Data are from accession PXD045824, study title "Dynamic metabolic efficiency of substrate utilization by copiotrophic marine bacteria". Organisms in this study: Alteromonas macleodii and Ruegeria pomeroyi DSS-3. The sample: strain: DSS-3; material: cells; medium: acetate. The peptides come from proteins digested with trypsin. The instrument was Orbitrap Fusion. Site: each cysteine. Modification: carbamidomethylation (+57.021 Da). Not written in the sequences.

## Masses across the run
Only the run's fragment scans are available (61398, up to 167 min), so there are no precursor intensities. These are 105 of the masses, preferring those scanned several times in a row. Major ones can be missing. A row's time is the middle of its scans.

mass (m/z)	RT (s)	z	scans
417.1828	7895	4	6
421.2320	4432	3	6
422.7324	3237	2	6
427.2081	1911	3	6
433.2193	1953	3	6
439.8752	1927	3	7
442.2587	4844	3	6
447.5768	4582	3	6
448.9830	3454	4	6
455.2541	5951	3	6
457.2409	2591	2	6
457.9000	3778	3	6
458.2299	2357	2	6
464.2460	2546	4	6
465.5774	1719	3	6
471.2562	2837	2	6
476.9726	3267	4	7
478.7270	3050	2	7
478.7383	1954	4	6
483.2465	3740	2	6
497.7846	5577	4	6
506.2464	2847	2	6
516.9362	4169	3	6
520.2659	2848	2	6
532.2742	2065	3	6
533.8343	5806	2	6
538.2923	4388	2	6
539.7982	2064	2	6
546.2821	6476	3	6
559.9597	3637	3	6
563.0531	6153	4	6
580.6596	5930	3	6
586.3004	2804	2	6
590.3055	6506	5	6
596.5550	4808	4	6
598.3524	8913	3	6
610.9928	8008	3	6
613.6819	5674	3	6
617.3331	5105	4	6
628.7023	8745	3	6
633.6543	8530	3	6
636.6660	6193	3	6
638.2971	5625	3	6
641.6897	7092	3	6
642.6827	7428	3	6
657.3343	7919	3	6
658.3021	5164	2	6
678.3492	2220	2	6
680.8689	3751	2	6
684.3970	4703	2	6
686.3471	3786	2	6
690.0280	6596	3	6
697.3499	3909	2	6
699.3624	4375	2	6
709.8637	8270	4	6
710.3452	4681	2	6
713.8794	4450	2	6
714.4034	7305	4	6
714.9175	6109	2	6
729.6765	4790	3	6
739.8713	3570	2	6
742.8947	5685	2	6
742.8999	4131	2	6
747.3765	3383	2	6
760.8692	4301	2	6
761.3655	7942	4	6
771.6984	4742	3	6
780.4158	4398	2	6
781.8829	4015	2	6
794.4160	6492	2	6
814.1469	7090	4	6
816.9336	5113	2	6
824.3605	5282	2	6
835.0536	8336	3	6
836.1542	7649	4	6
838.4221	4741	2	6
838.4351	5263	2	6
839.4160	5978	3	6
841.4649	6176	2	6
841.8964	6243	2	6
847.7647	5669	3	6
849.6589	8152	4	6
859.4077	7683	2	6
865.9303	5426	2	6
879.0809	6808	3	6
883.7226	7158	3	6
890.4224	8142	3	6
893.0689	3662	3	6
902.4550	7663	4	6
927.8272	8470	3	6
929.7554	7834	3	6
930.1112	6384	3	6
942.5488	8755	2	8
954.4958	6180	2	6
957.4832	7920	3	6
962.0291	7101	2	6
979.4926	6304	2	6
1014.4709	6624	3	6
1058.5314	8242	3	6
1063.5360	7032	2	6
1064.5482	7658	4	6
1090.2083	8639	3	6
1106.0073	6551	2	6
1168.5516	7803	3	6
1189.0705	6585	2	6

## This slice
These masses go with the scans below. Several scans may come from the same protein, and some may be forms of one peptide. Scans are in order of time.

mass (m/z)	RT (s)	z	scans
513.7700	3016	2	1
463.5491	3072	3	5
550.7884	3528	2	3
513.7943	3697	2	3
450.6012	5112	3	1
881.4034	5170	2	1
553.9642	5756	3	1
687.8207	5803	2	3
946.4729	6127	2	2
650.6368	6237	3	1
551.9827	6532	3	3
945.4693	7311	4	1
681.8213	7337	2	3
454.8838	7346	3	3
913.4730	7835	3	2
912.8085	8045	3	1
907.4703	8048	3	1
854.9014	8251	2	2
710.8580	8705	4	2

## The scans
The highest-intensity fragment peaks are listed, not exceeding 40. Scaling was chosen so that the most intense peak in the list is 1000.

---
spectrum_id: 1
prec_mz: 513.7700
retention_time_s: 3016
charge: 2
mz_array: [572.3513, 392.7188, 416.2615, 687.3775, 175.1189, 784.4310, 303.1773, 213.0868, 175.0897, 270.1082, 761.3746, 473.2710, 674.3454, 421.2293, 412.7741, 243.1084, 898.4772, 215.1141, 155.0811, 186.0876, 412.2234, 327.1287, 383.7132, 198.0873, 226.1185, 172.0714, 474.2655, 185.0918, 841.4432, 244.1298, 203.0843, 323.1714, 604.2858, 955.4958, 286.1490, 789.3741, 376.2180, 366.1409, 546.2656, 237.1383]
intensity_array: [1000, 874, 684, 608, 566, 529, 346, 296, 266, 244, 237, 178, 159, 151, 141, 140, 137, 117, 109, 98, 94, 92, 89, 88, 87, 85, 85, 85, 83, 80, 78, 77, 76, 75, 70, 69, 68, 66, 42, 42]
What each peak is:
ion	m/z
y1 +R	175.1189
y2 +Q	303.1773
y3 +L	416.2615
y5 +GV	572.3513
y6 +D	687.3775
y7 +P	784.4310
y7 2+	392.7188
y8 2+ +G	421.2293
y9 +G	898.4772
y10 +G	955.4958
b3 +AGG	186.0876
b4 +G	243.1084
y2-NH3	286.1490
y7-H2O 2+	383.7132
y8-H2O 2+	412.2234
a4	215.1141
int GP	155.0811
int GGG	172.0714
int PD-CO	185.0918
int PD	213.0868
int GPD	270.1082
int GGPD	327.1287
Peptide matches:
  AGGGPDGVLQR (high, 99%)
Protein: Monooxygenase family protein (SPO0105, Q5LWR0)

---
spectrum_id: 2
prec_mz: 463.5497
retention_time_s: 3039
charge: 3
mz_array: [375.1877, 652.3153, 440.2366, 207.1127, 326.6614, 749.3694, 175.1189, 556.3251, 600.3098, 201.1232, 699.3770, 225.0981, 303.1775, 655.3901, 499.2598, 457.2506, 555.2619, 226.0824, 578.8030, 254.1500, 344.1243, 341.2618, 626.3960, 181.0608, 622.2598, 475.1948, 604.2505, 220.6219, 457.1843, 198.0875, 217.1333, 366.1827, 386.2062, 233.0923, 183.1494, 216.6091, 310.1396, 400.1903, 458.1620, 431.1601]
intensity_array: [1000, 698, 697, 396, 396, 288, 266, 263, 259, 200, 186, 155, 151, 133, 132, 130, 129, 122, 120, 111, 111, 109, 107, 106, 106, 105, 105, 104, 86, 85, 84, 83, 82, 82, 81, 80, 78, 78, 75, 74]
What each peak is:
ion	m/z
y1 +R	175.1189
y3 +GA	303.1775
y4 +H	440.2366
y4 2+	220.6219
y5 +D	555.2619
y6 +P	652.3153
y6 2+	326.6614
y7 +P	749.3694
y7 2+	375.1877
y7-H2O 2+	366.1827
b2-H2O	225.0981
b2-NH3	226.0824
b4-H2O	475.1948
b5-H2O	622.2598
int PPD	310.1396
Peptide matches:
  QNYSFPPDHGAR (high, 99%)
Protein: Aromatic amino acid aminotransferase (tyrB, Q5LM44)

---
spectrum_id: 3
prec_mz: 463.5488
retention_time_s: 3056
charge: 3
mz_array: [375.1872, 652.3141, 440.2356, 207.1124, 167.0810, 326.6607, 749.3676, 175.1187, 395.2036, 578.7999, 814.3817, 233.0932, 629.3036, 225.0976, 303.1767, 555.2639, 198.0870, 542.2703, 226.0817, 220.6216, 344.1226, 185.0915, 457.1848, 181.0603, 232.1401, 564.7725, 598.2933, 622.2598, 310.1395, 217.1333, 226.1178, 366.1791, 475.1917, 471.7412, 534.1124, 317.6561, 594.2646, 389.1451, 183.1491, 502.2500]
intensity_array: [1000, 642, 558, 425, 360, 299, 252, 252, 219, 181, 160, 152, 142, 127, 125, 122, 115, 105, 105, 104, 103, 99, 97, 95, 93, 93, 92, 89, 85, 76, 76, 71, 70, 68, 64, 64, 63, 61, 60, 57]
Same precursor as scan 2 and at about the same time. Shared peaks include scan 2's y3, y4, y4 2+, y5, y6, y6 2+, y7 and y7 2+.
What each peak is:
ion	m/z
y1 +R	175.1187
y3 +GA	303.1767
y4 +H	440.2356
y4 2+	220.6216
y5 +D	555.2639
y6 +P	652.3141
y6 2+	326.6607
y7 +P	749.3676
y7 2+	375.1872
y6-H2O 2+	317.6561
y7-H2O 2+	366.1791
b2-H2O	225.0976
b2-NH3	226.0817
b3-NH3	389.1451
b4-H2O	475.1917
b5-H2O	622.2598
int PPD	310.1395
Peptide matches:
  QNYSFPPDHGAR (high, 99%)
Protein: Aromatic amino acid aminotransferase (tyrB, Q5LM44)

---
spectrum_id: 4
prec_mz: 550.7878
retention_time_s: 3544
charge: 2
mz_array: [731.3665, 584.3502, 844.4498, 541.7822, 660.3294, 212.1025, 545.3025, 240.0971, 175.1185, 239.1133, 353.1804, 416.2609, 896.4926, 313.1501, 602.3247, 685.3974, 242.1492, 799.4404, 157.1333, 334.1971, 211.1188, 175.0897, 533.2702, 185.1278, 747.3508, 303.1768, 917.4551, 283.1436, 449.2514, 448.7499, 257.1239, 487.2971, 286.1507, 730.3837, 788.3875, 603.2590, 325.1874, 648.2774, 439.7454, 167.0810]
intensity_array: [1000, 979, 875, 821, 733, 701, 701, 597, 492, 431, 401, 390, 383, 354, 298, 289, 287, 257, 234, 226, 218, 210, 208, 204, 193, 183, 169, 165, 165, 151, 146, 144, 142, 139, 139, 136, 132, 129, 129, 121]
What each peak is:
ion	m/z
y1 +R	175.1185
y2 +Q	303.1768
y3 +L	416.2609
y4 +E	545.3025
y5 +D	660.3294
y6 +A	731.3665
y7 +L	844.4498
b2 +QQ	257.1239
y2-NH3	286.1507
b2-H2O	239.1133
b2-NH3	240.0971
b3-NH3	353.1804
parent-H2O 2+	541.7822
int LA-CO	157.1333
int LA	185.1278
int QL	242.1492
Peptide matches:
  QQLADELQR (high, 99%)
Protein: Aromatic amino acid aminotransferase (tyrB, Q5LM44)

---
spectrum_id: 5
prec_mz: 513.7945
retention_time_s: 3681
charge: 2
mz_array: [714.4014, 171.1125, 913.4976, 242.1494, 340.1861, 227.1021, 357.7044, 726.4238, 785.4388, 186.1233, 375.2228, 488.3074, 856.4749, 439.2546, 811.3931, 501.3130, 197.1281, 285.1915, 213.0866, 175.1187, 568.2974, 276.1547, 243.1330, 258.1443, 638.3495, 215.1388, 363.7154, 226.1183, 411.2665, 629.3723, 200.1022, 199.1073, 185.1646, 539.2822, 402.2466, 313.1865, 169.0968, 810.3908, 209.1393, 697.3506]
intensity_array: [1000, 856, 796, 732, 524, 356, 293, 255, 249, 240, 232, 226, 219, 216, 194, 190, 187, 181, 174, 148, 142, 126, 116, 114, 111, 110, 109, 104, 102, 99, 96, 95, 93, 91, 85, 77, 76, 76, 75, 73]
What each peak is:
ion	m/z
y2 +EK	276.1547
y3 +V	375.2228
y4 +L	488.3074
y6 +PE	714.4014
y6 2+	357.7044
y7 +A	785.4388
y8 +A	856.4749
y9 +G	913.4976
b2 +IG	171.1125
b3 +A	242.1494
b4 +A	313.1865
b6 +PE	539.2822
y2-H2O	258.1443
a4	285.1915
int AP	169.0968
int PE-CO	199.1073
int GAA	200.1022
int EL-CO	215.1388
int PE	227.1021
int EL	243.1330
int PEL	340.1861
int PELV	439.2546
int PELVE	568.2974
Peptide matches:
  IGAAPELVEK (high, 99%)
Protein: Aromatic amino acid aminotransferase (tyrB, Q5LM44)

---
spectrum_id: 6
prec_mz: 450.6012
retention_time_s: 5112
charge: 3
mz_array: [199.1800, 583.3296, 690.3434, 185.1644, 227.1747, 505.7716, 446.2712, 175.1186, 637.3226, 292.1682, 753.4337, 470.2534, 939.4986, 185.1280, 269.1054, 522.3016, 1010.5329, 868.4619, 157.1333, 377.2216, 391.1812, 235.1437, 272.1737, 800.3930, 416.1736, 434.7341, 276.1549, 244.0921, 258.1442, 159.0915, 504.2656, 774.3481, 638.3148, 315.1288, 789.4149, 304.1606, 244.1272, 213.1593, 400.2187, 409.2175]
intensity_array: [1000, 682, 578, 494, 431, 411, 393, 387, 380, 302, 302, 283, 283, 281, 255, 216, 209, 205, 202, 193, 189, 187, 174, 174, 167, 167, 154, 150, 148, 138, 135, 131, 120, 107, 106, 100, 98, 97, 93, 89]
What each peak is:
ion	m/z
y1 +R	175.1186
y4 +SAL	446.2712
y5 +H	583.3296
y5 2+	292.1682
y7 +GI	753.4337
y7 2+	377.2216
y8 +D	868.4619
y8 2+	434.7341
y9 +A	939.4986
y9 2+	470.2534
y10 +A	1010.5329
y10 2+	505.7716
b2 +LL	227.1747
a2	199.1800
int IA-CO	157.1333
int IA	185.1280
int ADG	244.0921
int AADG	315.1288
int IHSA	409.2175
Peptide matches:
  LLIAADGIHSALR (high, 99%)
Protein: Monooxygenase family protein (SPO0105, Q5LWR0)

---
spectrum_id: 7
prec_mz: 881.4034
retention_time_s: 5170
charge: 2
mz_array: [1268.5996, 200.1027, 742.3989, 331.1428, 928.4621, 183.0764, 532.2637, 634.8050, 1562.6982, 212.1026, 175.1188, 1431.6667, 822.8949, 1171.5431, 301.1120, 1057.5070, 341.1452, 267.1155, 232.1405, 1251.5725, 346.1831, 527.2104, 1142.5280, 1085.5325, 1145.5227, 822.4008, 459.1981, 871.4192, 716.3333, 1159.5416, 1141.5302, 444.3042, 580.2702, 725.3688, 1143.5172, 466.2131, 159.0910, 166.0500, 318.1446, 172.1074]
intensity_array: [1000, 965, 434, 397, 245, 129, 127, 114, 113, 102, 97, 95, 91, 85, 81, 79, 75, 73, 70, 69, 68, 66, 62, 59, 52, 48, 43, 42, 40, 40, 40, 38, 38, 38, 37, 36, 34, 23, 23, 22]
What each peak is:
ion	m/z
y1 +R	175.1188
y2 +G	232.1405
y3 +N	346.1831
y4 +W	532.2637
y6 +PI	742.3989
y8 +GE	928.4621
y9 +E	1057.5070
y10 +N	1171.5431
y11 +P	1268.5996
y11 2+	634.8050
y12 +Y	1431.6667
y12 2+	716.3333
y13 +M	1562.6982
b2 +AQ	200.1027
b3 +M	331.1428
y6-NH3	725.3688
y11-NH3	1251.5725
b2-NH3	183.0764
a2	172.1074
int PN	212.1026
int NEG	301.1120
int PNE	341.1452
int PNEGE	527.2104
imm(W)	159.0910
Peptide matches:
  AQMYPNEGEPIWNGR (high, 99%)
Protein: Monooxygenase family protein (SPO0105, Q5LWR0)

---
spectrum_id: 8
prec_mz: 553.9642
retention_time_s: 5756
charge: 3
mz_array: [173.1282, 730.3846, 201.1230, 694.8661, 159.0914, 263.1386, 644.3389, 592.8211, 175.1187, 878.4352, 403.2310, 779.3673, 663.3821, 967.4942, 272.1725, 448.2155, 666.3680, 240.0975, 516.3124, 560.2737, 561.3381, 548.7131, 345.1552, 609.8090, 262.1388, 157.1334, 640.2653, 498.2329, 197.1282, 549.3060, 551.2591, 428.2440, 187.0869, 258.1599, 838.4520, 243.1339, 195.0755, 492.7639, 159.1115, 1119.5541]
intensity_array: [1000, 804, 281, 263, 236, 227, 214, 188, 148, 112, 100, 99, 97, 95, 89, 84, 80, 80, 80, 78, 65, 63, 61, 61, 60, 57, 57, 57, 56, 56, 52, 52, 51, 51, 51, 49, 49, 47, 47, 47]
What each peak is:
ion	m/z
y1 +R	175.1187
y2 +P	272.1725
y7 2+	428.2440
y8 2+ +E	492.7639
y9 2+ +I	549.3060
y10 2+ +S	592.8211
y13 2+ +AGF	730.3846
b2 +SI	201.1230
b13 2+	694.8661
y7-NH3	838.4520
y8-NH3	967.4942
a2	173.1282
int IE	243.1339
Peptide matches:
  SIAGFSIEELNARPR (high, 99%)
Protein: Monooxygenase family protein (SPO0105, Q5LWR0)

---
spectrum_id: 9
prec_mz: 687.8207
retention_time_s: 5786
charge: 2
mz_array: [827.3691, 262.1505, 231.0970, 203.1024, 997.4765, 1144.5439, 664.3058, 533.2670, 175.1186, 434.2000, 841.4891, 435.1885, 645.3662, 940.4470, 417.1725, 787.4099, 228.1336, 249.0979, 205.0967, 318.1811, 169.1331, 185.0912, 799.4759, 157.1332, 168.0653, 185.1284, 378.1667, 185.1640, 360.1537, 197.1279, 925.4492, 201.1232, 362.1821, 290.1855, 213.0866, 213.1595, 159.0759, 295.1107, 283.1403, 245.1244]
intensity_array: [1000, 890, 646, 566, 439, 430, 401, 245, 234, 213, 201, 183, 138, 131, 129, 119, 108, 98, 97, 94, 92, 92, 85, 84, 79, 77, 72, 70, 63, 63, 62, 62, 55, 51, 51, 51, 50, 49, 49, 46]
What each peak is:
ion	m/z
y1 +R	175.1186
y2 +S	262.1505
y4 +GD	434.2000
y5 +V	533.2670
y6 +M	664.3058
y7 +Y	827.3691
y8 +I	940.4470
y9 +G	997.4765
y10 +F	1144.5439
b2 +TE	231.0970
b3 +F	378.1667
b4 +G	435.1885
y2-NH3	245.1244
b2-H2O	213.0866
b3-H2O	360.1537
b4-H2O	417.1725
a2	203.1024
int FG	205.0967
int YM	295.1107
int FGI	318.1811
Peptide matches:
  TEFGIYMVGDSR (high, 99%)
Protein: Aromatic amino acid aminotransferase (tyrB, Q5LM44)

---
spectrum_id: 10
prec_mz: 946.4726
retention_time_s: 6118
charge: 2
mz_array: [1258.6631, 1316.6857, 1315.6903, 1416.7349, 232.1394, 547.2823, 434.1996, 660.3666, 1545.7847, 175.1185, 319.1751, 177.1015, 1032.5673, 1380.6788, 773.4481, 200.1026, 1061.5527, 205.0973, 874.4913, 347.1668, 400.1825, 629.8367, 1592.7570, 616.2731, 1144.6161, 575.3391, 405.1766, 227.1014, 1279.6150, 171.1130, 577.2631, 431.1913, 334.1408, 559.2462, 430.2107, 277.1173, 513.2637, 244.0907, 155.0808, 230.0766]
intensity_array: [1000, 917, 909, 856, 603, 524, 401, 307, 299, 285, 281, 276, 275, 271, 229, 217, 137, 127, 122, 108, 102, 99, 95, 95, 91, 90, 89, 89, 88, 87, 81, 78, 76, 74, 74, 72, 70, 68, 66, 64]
What each peak is:
ion	m/z
y1 +R	175.1185
y2 +G	232.1394
y4 +SD	434.1996
y5 +L	547.2823
y6 +I	660.3666
y7 +L	773.4481
y8 +T	874.4913
y10 +SA	1032.5673
y12 +PE	1258.6631
y12 2+	629.8367
y13 +G	1315.6903
y14 +T	1416.7349
b3 +AAG	200.1026
b4 +F	347.1668
b6 +ET	577.2631
b16	1545.7847
b6-H2O	559.2462
b7-H2O	616.2731
a4	319.1751
int GP	155.0808
int GF-CO	177.1015
int GF	205.0973
int PE	227.1014
int FE	277.1173
int GFE	334.1408
int AGFE	405.1766
y13 isotope	1316.6857
Peptide matches:
  AAGFETGPESATLILSDGR (high, 99%)
Protein: Monooxygenase family protein (SPO0105, Q5LWR0)

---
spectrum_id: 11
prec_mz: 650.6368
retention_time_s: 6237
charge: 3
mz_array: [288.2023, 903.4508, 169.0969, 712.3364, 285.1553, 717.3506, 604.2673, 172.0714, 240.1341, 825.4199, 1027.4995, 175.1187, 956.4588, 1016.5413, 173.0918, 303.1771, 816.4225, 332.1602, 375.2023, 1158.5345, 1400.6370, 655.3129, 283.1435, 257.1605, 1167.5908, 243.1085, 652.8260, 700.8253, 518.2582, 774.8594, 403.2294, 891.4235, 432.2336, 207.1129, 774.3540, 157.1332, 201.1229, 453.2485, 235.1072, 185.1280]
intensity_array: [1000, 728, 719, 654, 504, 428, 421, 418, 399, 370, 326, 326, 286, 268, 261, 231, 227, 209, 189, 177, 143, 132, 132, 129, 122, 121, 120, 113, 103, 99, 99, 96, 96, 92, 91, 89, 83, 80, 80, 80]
What each peak is:
ion	m/z
y1 +R	175.1187
y2 +L	288.2023
y3 +D	403.2294
y4 +D	518.2582
y5 +H	655.3129
y6 +G	712.3364
y7 +I	825.4199
y8 +M	956.4588
y9 +A	1027.4995
y10 +M	1158.5345
y14	1400.6370
y14 2+	700.8253
b2 +AP	169.0969
b3 +A	240.1341
int AY-CO	207.1129
int AY	235.1072
int GGGA	243.1085
int PAY	332.1602
Peptide matches:
  APAYFGGGAMAMIGHDDLR (high, 99%)
Protein: Monooxygenase family protein (SPO0105, Q5LWR0)
Probably mixed in: GNLLSVLGEDGAR, charge 2, m/z 650.85; its peaks: b2 172.0714, b3 285.1553, y3 303.1771, y6 604.2673, y7 717.3506, y8 816.4225, y9 903.4508, y10 1016.5413

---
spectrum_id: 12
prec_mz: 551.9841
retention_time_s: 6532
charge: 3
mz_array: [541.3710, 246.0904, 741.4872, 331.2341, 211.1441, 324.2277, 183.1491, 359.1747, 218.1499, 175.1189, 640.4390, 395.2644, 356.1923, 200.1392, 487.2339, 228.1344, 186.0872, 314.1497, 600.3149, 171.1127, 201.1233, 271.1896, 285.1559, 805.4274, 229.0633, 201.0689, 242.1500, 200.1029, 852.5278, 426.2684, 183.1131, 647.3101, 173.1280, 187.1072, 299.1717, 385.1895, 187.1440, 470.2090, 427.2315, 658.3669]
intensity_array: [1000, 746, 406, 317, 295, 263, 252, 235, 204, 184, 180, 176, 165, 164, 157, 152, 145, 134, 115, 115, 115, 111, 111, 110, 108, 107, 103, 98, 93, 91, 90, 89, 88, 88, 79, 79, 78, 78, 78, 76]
What each peak is:
ion	m/z
y2 +AK	218.1499
y3 +L	331.2341
y5 +PI	541.3710
y5 2+	271.1896
y6 +V	640.4390
y7 +T	741.4872
b2 +MN	246.0904
b3 +I	359.1747
b5 +AG	487.2339
b6 +L	600.3149
y2-H2O	200.1392
y2-NH3	201.1233
y8-H2O 2+	426.2684
b2-NH3	229.0633
b5-NH3	470.2090
int GL	171.1127
int PI-CO	183.1491
int NA	186.0872
int AQ	200.1029
int PI	211.1441
int NI	228.1344
int IAG	242.1500
int GLN	285.1559
int NIA	299.1717
int PIL	324.2277
int NIAG	356.1923
int PILA	395.2644
int LNAQ	427.2315
Peptide matches:
  MNIAGLNAQTVPILAK (high, 99%)
Protein: Aromatic amino acid aminotransferase (tyrB, Q5LM44)

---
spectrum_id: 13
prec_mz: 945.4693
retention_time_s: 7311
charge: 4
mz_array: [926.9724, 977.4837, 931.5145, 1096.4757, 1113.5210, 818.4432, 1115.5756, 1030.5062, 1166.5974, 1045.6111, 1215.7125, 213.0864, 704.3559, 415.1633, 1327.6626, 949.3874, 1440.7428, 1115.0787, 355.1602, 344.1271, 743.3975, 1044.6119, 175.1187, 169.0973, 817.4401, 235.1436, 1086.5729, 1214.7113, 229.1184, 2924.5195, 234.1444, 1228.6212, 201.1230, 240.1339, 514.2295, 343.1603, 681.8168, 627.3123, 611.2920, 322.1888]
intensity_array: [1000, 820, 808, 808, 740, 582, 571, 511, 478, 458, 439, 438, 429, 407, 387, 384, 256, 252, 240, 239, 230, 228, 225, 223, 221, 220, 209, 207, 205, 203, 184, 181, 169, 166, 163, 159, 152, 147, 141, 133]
What each peak is:
ion	m/z
y1 +R	175.1187
y11	1115.5756
y19 2+	977.4837
b2 +DP	213.0864
b11	1166.5974
b20 2+	1030.5062
Peptide matches:
  DPLPRWTGGSVTLMGDAAHPTYPVGSNGASQAILDAR (low, 60%)
Protein: Monooxygenase family protein (SPO0105, Q5LWR0), if the peptide is right

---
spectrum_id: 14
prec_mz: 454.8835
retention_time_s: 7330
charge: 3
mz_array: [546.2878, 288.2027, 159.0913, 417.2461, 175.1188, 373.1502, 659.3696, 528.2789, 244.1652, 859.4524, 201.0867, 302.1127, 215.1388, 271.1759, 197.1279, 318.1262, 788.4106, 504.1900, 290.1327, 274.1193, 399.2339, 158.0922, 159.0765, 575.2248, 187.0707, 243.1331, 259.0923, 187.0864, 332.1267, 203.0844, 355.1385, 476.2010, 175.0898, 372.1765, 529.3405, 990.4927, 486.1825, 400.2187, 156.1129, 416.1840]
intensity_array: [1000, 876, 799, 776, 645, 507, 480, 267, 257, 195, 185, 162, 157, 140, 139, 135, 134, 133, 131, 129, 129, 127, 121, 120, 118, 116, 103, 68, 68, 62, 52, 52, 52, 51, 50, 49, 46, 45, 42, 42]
What each peak is:
ion	m/z
y1 +R	175.1188
y2 +I	288.2027
y3 +E	417.2461
y4 +E	546.2878
y5 +L	659.3696
y6 +E	788.4106
y7 +A	859.4524
y8 +M	990.4927
b2 +AD	187.0707
b3 +W	373.1502
b4 +M	504.1900
b5 +A	575.2248
y1-NH3	158.0922
y2-NH3	271.1759
y3-H2O	399.2339
y3-NH3	400.2187
y4-H2O	528.2789
b3-H2O	355.1385
b4-H2O	486.1825
a2	159.0765
int MA-CO	175.0898
int AE	201.0867
int MA	203.0844
int EL-CO	215.1388
int EL	243.1331
int EE	259.0923
int DW-CO	274.1193
int WM-CO	290.1327
int DW	302.1127
int WM	318.1262
int MAE	332.1267
int ELE	372.1765
imm(W)	159.0913
Peptide matches:
  ADWMAELEEIR (high, 99%)
Protein: Aromatic amino acid aminotransferase (tyrB, Q5LM44)

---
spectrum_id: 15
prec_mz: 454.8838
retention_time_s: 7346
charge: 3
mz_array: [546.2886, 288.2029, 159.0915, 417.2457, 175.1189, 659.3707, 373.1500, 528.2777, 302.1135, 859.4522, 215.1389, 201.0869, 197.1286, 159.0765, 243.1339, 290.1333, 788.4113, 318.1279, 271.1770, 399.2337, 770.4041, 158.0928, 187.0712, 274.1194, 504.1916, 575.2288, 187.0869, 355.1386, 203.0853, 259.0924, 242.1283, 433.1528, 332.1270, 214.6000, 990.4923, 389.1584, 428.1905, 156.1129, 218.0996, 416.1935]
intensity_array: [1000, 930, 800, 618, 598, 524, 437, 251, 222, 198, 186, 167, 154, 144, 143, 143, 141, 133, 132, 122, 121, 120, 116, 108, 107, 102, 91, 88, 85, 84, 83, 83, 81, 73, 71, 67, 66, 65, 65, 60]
Same precursor as scan 14 and at about the same time. Shared peaks include that scan's y1, y2, y3, y4, y5, y6, y7 and y8.
What each peak is:
ion	m/z
y1 +R	175.1189
y2 +I	288.2029
y3 +E	417.2457
y4 +E	546.2886
y5 +L	659.3707
y6 +E	788.4113
y7 +A	859.4522
y8 +M	990.4923
b2 +AD	187.0712
b3 +W	373.1500
b4 +M	504.1916
b5 +A	575.2288
y1-NH3	158.0928
y2-NH3	271.1770
y3-H2O	399.2337
y4-H2O	528.2777
y6-H2O	770.4041
b3-H2O	355.1386
a2	159.0765
int AE	201.0869
int MA	203.0853
int EL-CO	215.1389
int EL	243.1339
int EE	259.0924
int DW-CO	274.1194
int WM-CO	290.1333
int DW	302.1135
int WM	318.1279
int MAE	332.1270
int DWM	433.1528
imm(W)	159.0915
Peptide matches:
  ADWMAELEEIR (high, 99%)
Protein: Aromatic amino acid aminotransferase (tyrB, Q5LM44)

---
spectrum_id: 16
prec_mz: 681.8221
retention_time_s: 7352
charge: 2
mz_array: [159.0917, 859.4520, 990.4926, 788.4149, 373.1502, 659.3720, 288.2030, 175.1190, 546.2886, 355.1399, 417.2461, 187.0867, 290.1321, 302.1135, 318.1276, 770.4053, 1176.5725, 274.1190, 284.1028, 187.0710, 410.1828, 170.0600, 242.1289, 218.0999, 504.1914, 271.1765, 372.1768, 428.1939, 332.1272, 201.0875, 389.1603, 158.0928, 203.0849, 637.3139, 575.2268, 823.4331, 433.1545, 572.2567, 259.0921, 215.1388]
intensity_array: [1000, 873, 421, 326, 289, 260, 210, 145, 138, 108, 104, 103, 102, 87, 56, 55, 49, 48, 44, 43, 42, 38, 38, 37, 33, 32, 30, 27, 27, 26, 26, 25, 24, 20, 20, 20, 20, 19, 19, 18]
Same neutral mass as scan 15, at another charge and at about the same time. The peaks in common include that scan's y1, y2, y3, y4, y5, y6, y7 and y8.
What each peak is:
ion	m/z
y1 +R	175.1190
y2 +I	288.2030
y3 +E	417.2461
y4 +E	546.2886
y5 +L	659.3720
y6 +E	788.4149
y7 +A	859.4520
y8 +M	990.4926
y9 +W	1176.5725
b2 +AD	187.0710
b3 +W	373.1502
b4 +M	504.1914
b5 +A	575.2268
y1-NH3	158.0928
y2-NH3	271.1765
y6-H2O	770.4053
b3-H2O	355.1399
int AE	201.0875
int MA	203.0849
int EE	259.0921
int DW-CO	274.1190
int WM-CO	290.1321
int DW	302.1135
int WM	318.1276
int MAE	332.1272
int ELE	372.1768
int DWM	433.1545
imm(W)	159.0917
Peptide matches:
  ADWMAELEEIR (high, 99%)
Protein: Aromatic amino acid aminotransferase (tyrB, Q5LM44)

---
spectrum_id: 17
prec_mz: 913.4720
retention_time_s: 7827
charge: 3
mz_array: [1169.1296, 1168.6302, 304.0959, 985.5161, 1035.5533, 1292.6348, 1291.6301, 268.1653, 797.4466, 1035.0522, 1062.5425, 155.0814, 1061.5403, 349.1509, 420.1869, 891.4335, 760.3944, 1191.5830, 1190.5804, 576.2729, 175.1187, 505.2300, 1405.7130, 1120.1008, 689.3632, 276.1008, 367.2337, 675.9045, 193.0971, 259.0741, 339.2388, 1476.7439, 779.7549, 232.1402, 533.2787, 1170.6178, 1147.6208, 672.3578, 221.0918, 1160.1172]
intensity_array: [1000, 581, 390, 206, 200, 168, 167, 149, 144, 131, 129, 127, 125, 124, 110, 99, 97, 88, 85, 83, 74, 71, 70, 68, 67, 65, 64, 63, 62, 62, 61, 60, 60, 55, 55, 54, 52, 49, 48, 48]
What each peak is:
ion	m/z
y1 +R	175.1187
y10	1147.6208
b4-H2O	367.2337
Peptide matches:
  TGLLM(ox)AVSQDSGQTALNQATLAFLNR isolated at M+2 (very low, 30%)
  ELSGADPALTPEGRQRALAWAEMLR (very low, 10%)
Protein: Aromatic amino acid aminotransferase (tyrB, Q5LM44), if the peptide is right

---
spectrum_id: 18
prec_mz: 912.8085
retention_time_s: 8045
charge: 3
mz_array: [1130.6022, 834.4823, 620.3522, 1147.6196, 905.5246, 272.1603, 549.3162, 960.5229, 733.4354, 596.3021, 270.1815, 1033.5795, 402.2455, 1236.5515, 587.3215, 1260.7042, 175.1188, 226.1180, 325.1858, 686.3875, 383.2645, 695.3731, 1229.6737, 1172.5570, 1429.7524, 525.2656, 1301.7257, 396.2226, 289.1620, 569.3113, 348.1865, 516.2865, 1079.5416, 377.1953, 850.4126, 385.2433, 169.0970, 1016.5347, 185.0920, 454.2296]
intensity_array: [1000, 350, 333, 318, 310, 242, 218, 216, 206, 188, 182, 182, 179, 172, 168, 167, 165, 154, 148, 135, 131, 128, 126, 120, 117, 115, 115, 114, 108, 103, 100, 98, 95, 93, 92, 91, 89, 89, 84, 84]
What each peak is:
ion	m/z
y1 +R	175.1188
y2 +N	289.1620
y3 +L	402.2455
y4 +F	549.3162
y5 +A	620.3522
y6 +L	733.4354
y7 +T	834.4823
y8 +A	905.5246
y9 +Q	1033.5795
y10 +N	1147.6196
y11 +L	1260.7042
b3 +TGL	272.1603
b4 +L	385.2433
y10-NH3	1130.6022
Peptide matches:
  TGLLM(ox)AVSQDSGQTALNQATLAFLNR (fairly high, 90%)
Protein: Aromatic amino acid aminotransferase (tyrB, Q5LM44)
Probably mixed in: APQVEAVPLAPFLDAMR, charge 2, m/z 912.99; its peaks: b2 169.0970, y3 377.1953, b4 396.2226, b5 525.2656, b6 596.3021, b7 695.3731, y11 1229.6737, y13 1429.7524

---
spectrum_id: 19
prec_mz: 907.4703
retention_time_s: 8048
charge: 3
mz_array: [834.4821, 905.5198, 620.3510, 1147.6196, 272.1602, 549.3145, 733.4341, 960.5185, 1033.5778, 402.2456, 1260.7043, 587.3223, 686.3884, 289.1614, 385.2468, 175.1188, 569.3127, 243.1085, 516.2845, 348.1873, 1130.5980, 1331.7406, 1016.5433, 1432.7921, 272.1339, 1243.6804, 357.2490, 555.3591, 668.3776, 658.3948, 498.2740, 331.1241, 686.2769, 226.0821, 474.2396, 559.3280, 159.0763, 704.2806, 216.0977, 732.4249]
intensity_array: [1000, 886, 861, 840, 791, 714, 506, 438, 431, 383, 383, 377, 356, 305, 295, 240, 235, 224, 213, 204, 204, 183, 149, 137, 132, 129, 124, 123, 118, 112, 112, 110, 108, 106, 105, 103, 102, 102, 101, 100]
Against scan 18, this peptide measures about 16.01 Da lighter. The peaks in common include that scan's y4, y5, y6, y7, y8, y9, y10 and y11.
What each peak is:
ion	m/z
y1 +R	175.1188
y2 +N	289.1614
y3 +L	402.2456
y4 +F	549.3145
y5 +A	620.3510
y6 +L	733.4341
y7 +T	834.4821
y8 +A	905.5198
y9 +Q	1033.5778
y10 +N	1147.6196
y11 +L	1260.7043
y12 +A	1331.7406
y13 +T	1432.7921
b2 +TG	159.0763
b3 +L	272.1602
b4 +L	385.2468
b5 +M	516.2845
b6 +A	587.3223
b7 +V	686.3884
y2-NH3	272.1339
y9-NH3	1016.5433
y10-NH3	1130.5980
y11-NH3	1243.6804
b5-H2O	498.2740
b6-H2O	569.3127
b7-H2O	668.3776
a4	357.2490
a6	559.3280
a7	658.3948
int SQ	216.0977
int NQ	243.1085
int SQD	331.1241
Peptide matches:
  TGLLMAVSQDSGQTALNQATLAFLNR (high, 99%)
Protein: Aromatic amino acid aminotransferase (tyrB, Q5LM44)

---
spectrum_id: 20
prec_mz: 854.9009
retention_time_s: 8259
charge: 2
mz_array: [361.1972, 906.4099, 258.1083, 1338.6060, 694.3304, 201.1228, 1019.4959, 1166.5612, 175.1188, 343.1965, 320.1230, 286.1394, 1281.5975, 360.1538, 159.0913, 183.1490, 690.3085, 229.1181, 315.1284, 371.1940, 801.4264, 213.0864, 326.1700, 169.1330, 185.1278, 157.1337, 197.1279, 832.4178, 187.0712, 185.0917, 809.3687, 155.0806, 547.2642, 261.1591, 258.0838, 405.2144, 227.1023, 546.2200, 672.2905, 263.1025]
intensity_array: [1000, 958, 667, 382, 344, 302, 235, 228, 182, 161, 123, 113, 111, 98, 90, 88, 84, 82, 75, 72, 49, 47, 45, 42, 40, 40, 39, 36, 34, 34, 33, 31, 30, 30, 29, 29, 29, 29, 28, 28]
What each peak is:
ion	m/z
y1 +R	175.1188
y2 +W	361.1972
y4 +AD	547.2642
y5 +F	694.3304
y7 +PD	906.4099
y8 +L	1019.4959
y9 +F	1166.5612
y10 +D	1281.5975
y11 +G	1338.6060
b3 +AAD	258.1083
b4 +I	371.1940
b7 +GDF	690.3085
b7-H2O	672.2905
a4	343.1965
int PD-CO	185.0917
int AD	187.0712
int DI-CO	201.1228
int PD	213.0864
int DI	229.1181
int FL	261.1591
int DF	263.1025
int DIG	286.1394
int GDF	320.1230
int LPD	326.1700
int PDF	360.1538
int PDFAD	546.2200
imm(W)	159.0913
Peptide matches:
  AADIGDFLPDFADWR (high, 99%)
Protein: Monooxygenase family protein (SPO0105, Q5LWR0)

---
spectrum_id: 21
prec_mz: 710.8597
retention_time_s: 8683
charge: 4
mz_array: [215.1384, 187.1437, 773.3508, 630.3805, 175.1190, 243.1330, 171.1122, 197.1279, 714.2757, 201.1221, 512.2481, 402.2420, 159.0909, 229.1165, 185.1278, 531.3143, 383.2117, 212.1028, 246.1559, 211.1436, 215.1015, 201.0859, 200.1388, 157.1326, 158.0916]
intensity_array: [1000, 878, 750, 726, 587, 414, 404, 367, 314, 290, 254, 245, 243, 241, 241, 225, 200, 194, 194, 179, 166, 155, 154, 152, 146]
What each peak is: nothing assigned
Peptide matches: unassigned

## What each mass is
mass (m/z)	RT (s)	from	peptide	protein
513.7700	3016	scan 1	AGGGPDGVLQR	Monooxygenase family protein (Q5LWR0)
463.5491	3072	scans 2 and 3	QNYSFPPDHGAR	tyrB
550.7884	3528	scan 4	QQLADELQR	tyrB
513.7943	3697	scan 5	IGAAPELVEK	tyrB
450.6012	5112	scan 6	LLIAADGIHSALR	Monooxygenase family protein (Q5LWR0)
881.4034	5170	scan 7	AQMYPNEGEPIWNGR	Monooxygenase family protein (Q5LWR0)
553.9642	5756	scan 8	SIAGFSIEELNARPR	Monooxygenase family protein (Q5LWR0)
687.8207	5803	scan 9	TEFGIYMVGDSR	tyrB
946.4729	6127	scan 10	AAGFETGPESATLILSDGR	Monooxygenase family protein (Q5LWR0)
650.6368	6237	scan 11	APAYFGGGAMAMIGHDDLR	Monooxygenase family protein (Q5LWR0)
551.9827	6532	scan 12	MNIAGLNAQTVPILAK	tyrB
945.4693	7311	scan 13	DPLPRWTGGSVTLMGDAAHPTYPVGSNGASQAILDAR (uncertain)	Monooxygenase family protein (Q5LWR0), if the peptide is right
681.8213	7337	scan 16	ADWMAELEEIR	tyrB
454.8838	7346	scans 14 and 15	ADWMAELEEIR	tyrB
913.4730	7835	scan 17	TGLLM(ox)AVSQDSGQTALNQATLAFLNR isolated at M+2 (only a guess)	tyrB, if the peptide is right
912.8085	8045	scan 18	TGLLM(ox)AVSQDSGQTALNQATLAFLNR	tyrB
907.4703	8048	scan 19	TGLLMAVSQDSGQTALNQATLAFLNR	tyrB
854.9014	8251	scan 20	AADIGDFLPDFADWR	Monooxygenase family protein (Q5LWR0)
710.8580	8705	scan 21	unknown	-

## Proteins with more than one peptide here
- Scans 1, 6, 7, 8, 10, 11 and 20: 7 peptides of Monooxygenase family protein (SPO0105, Q5LWR0). These scans cover residues 127-145, 151-178, 187-205, 244-258, 355-365 and 395-409 of its 419 residues. Scan 13 may belong here too.
- Scans 2, 3, 4, 5, 9, 12, 14, 15, 16, 18 and 19: 7 peptides of Aromatic amino acid aminotransferase (tyrB, Q5LM44). These scans cover residues 252-289, 302-312, 320-328, 348-357 and 360-387 of its 394 residues. Scan 17 may belong here too.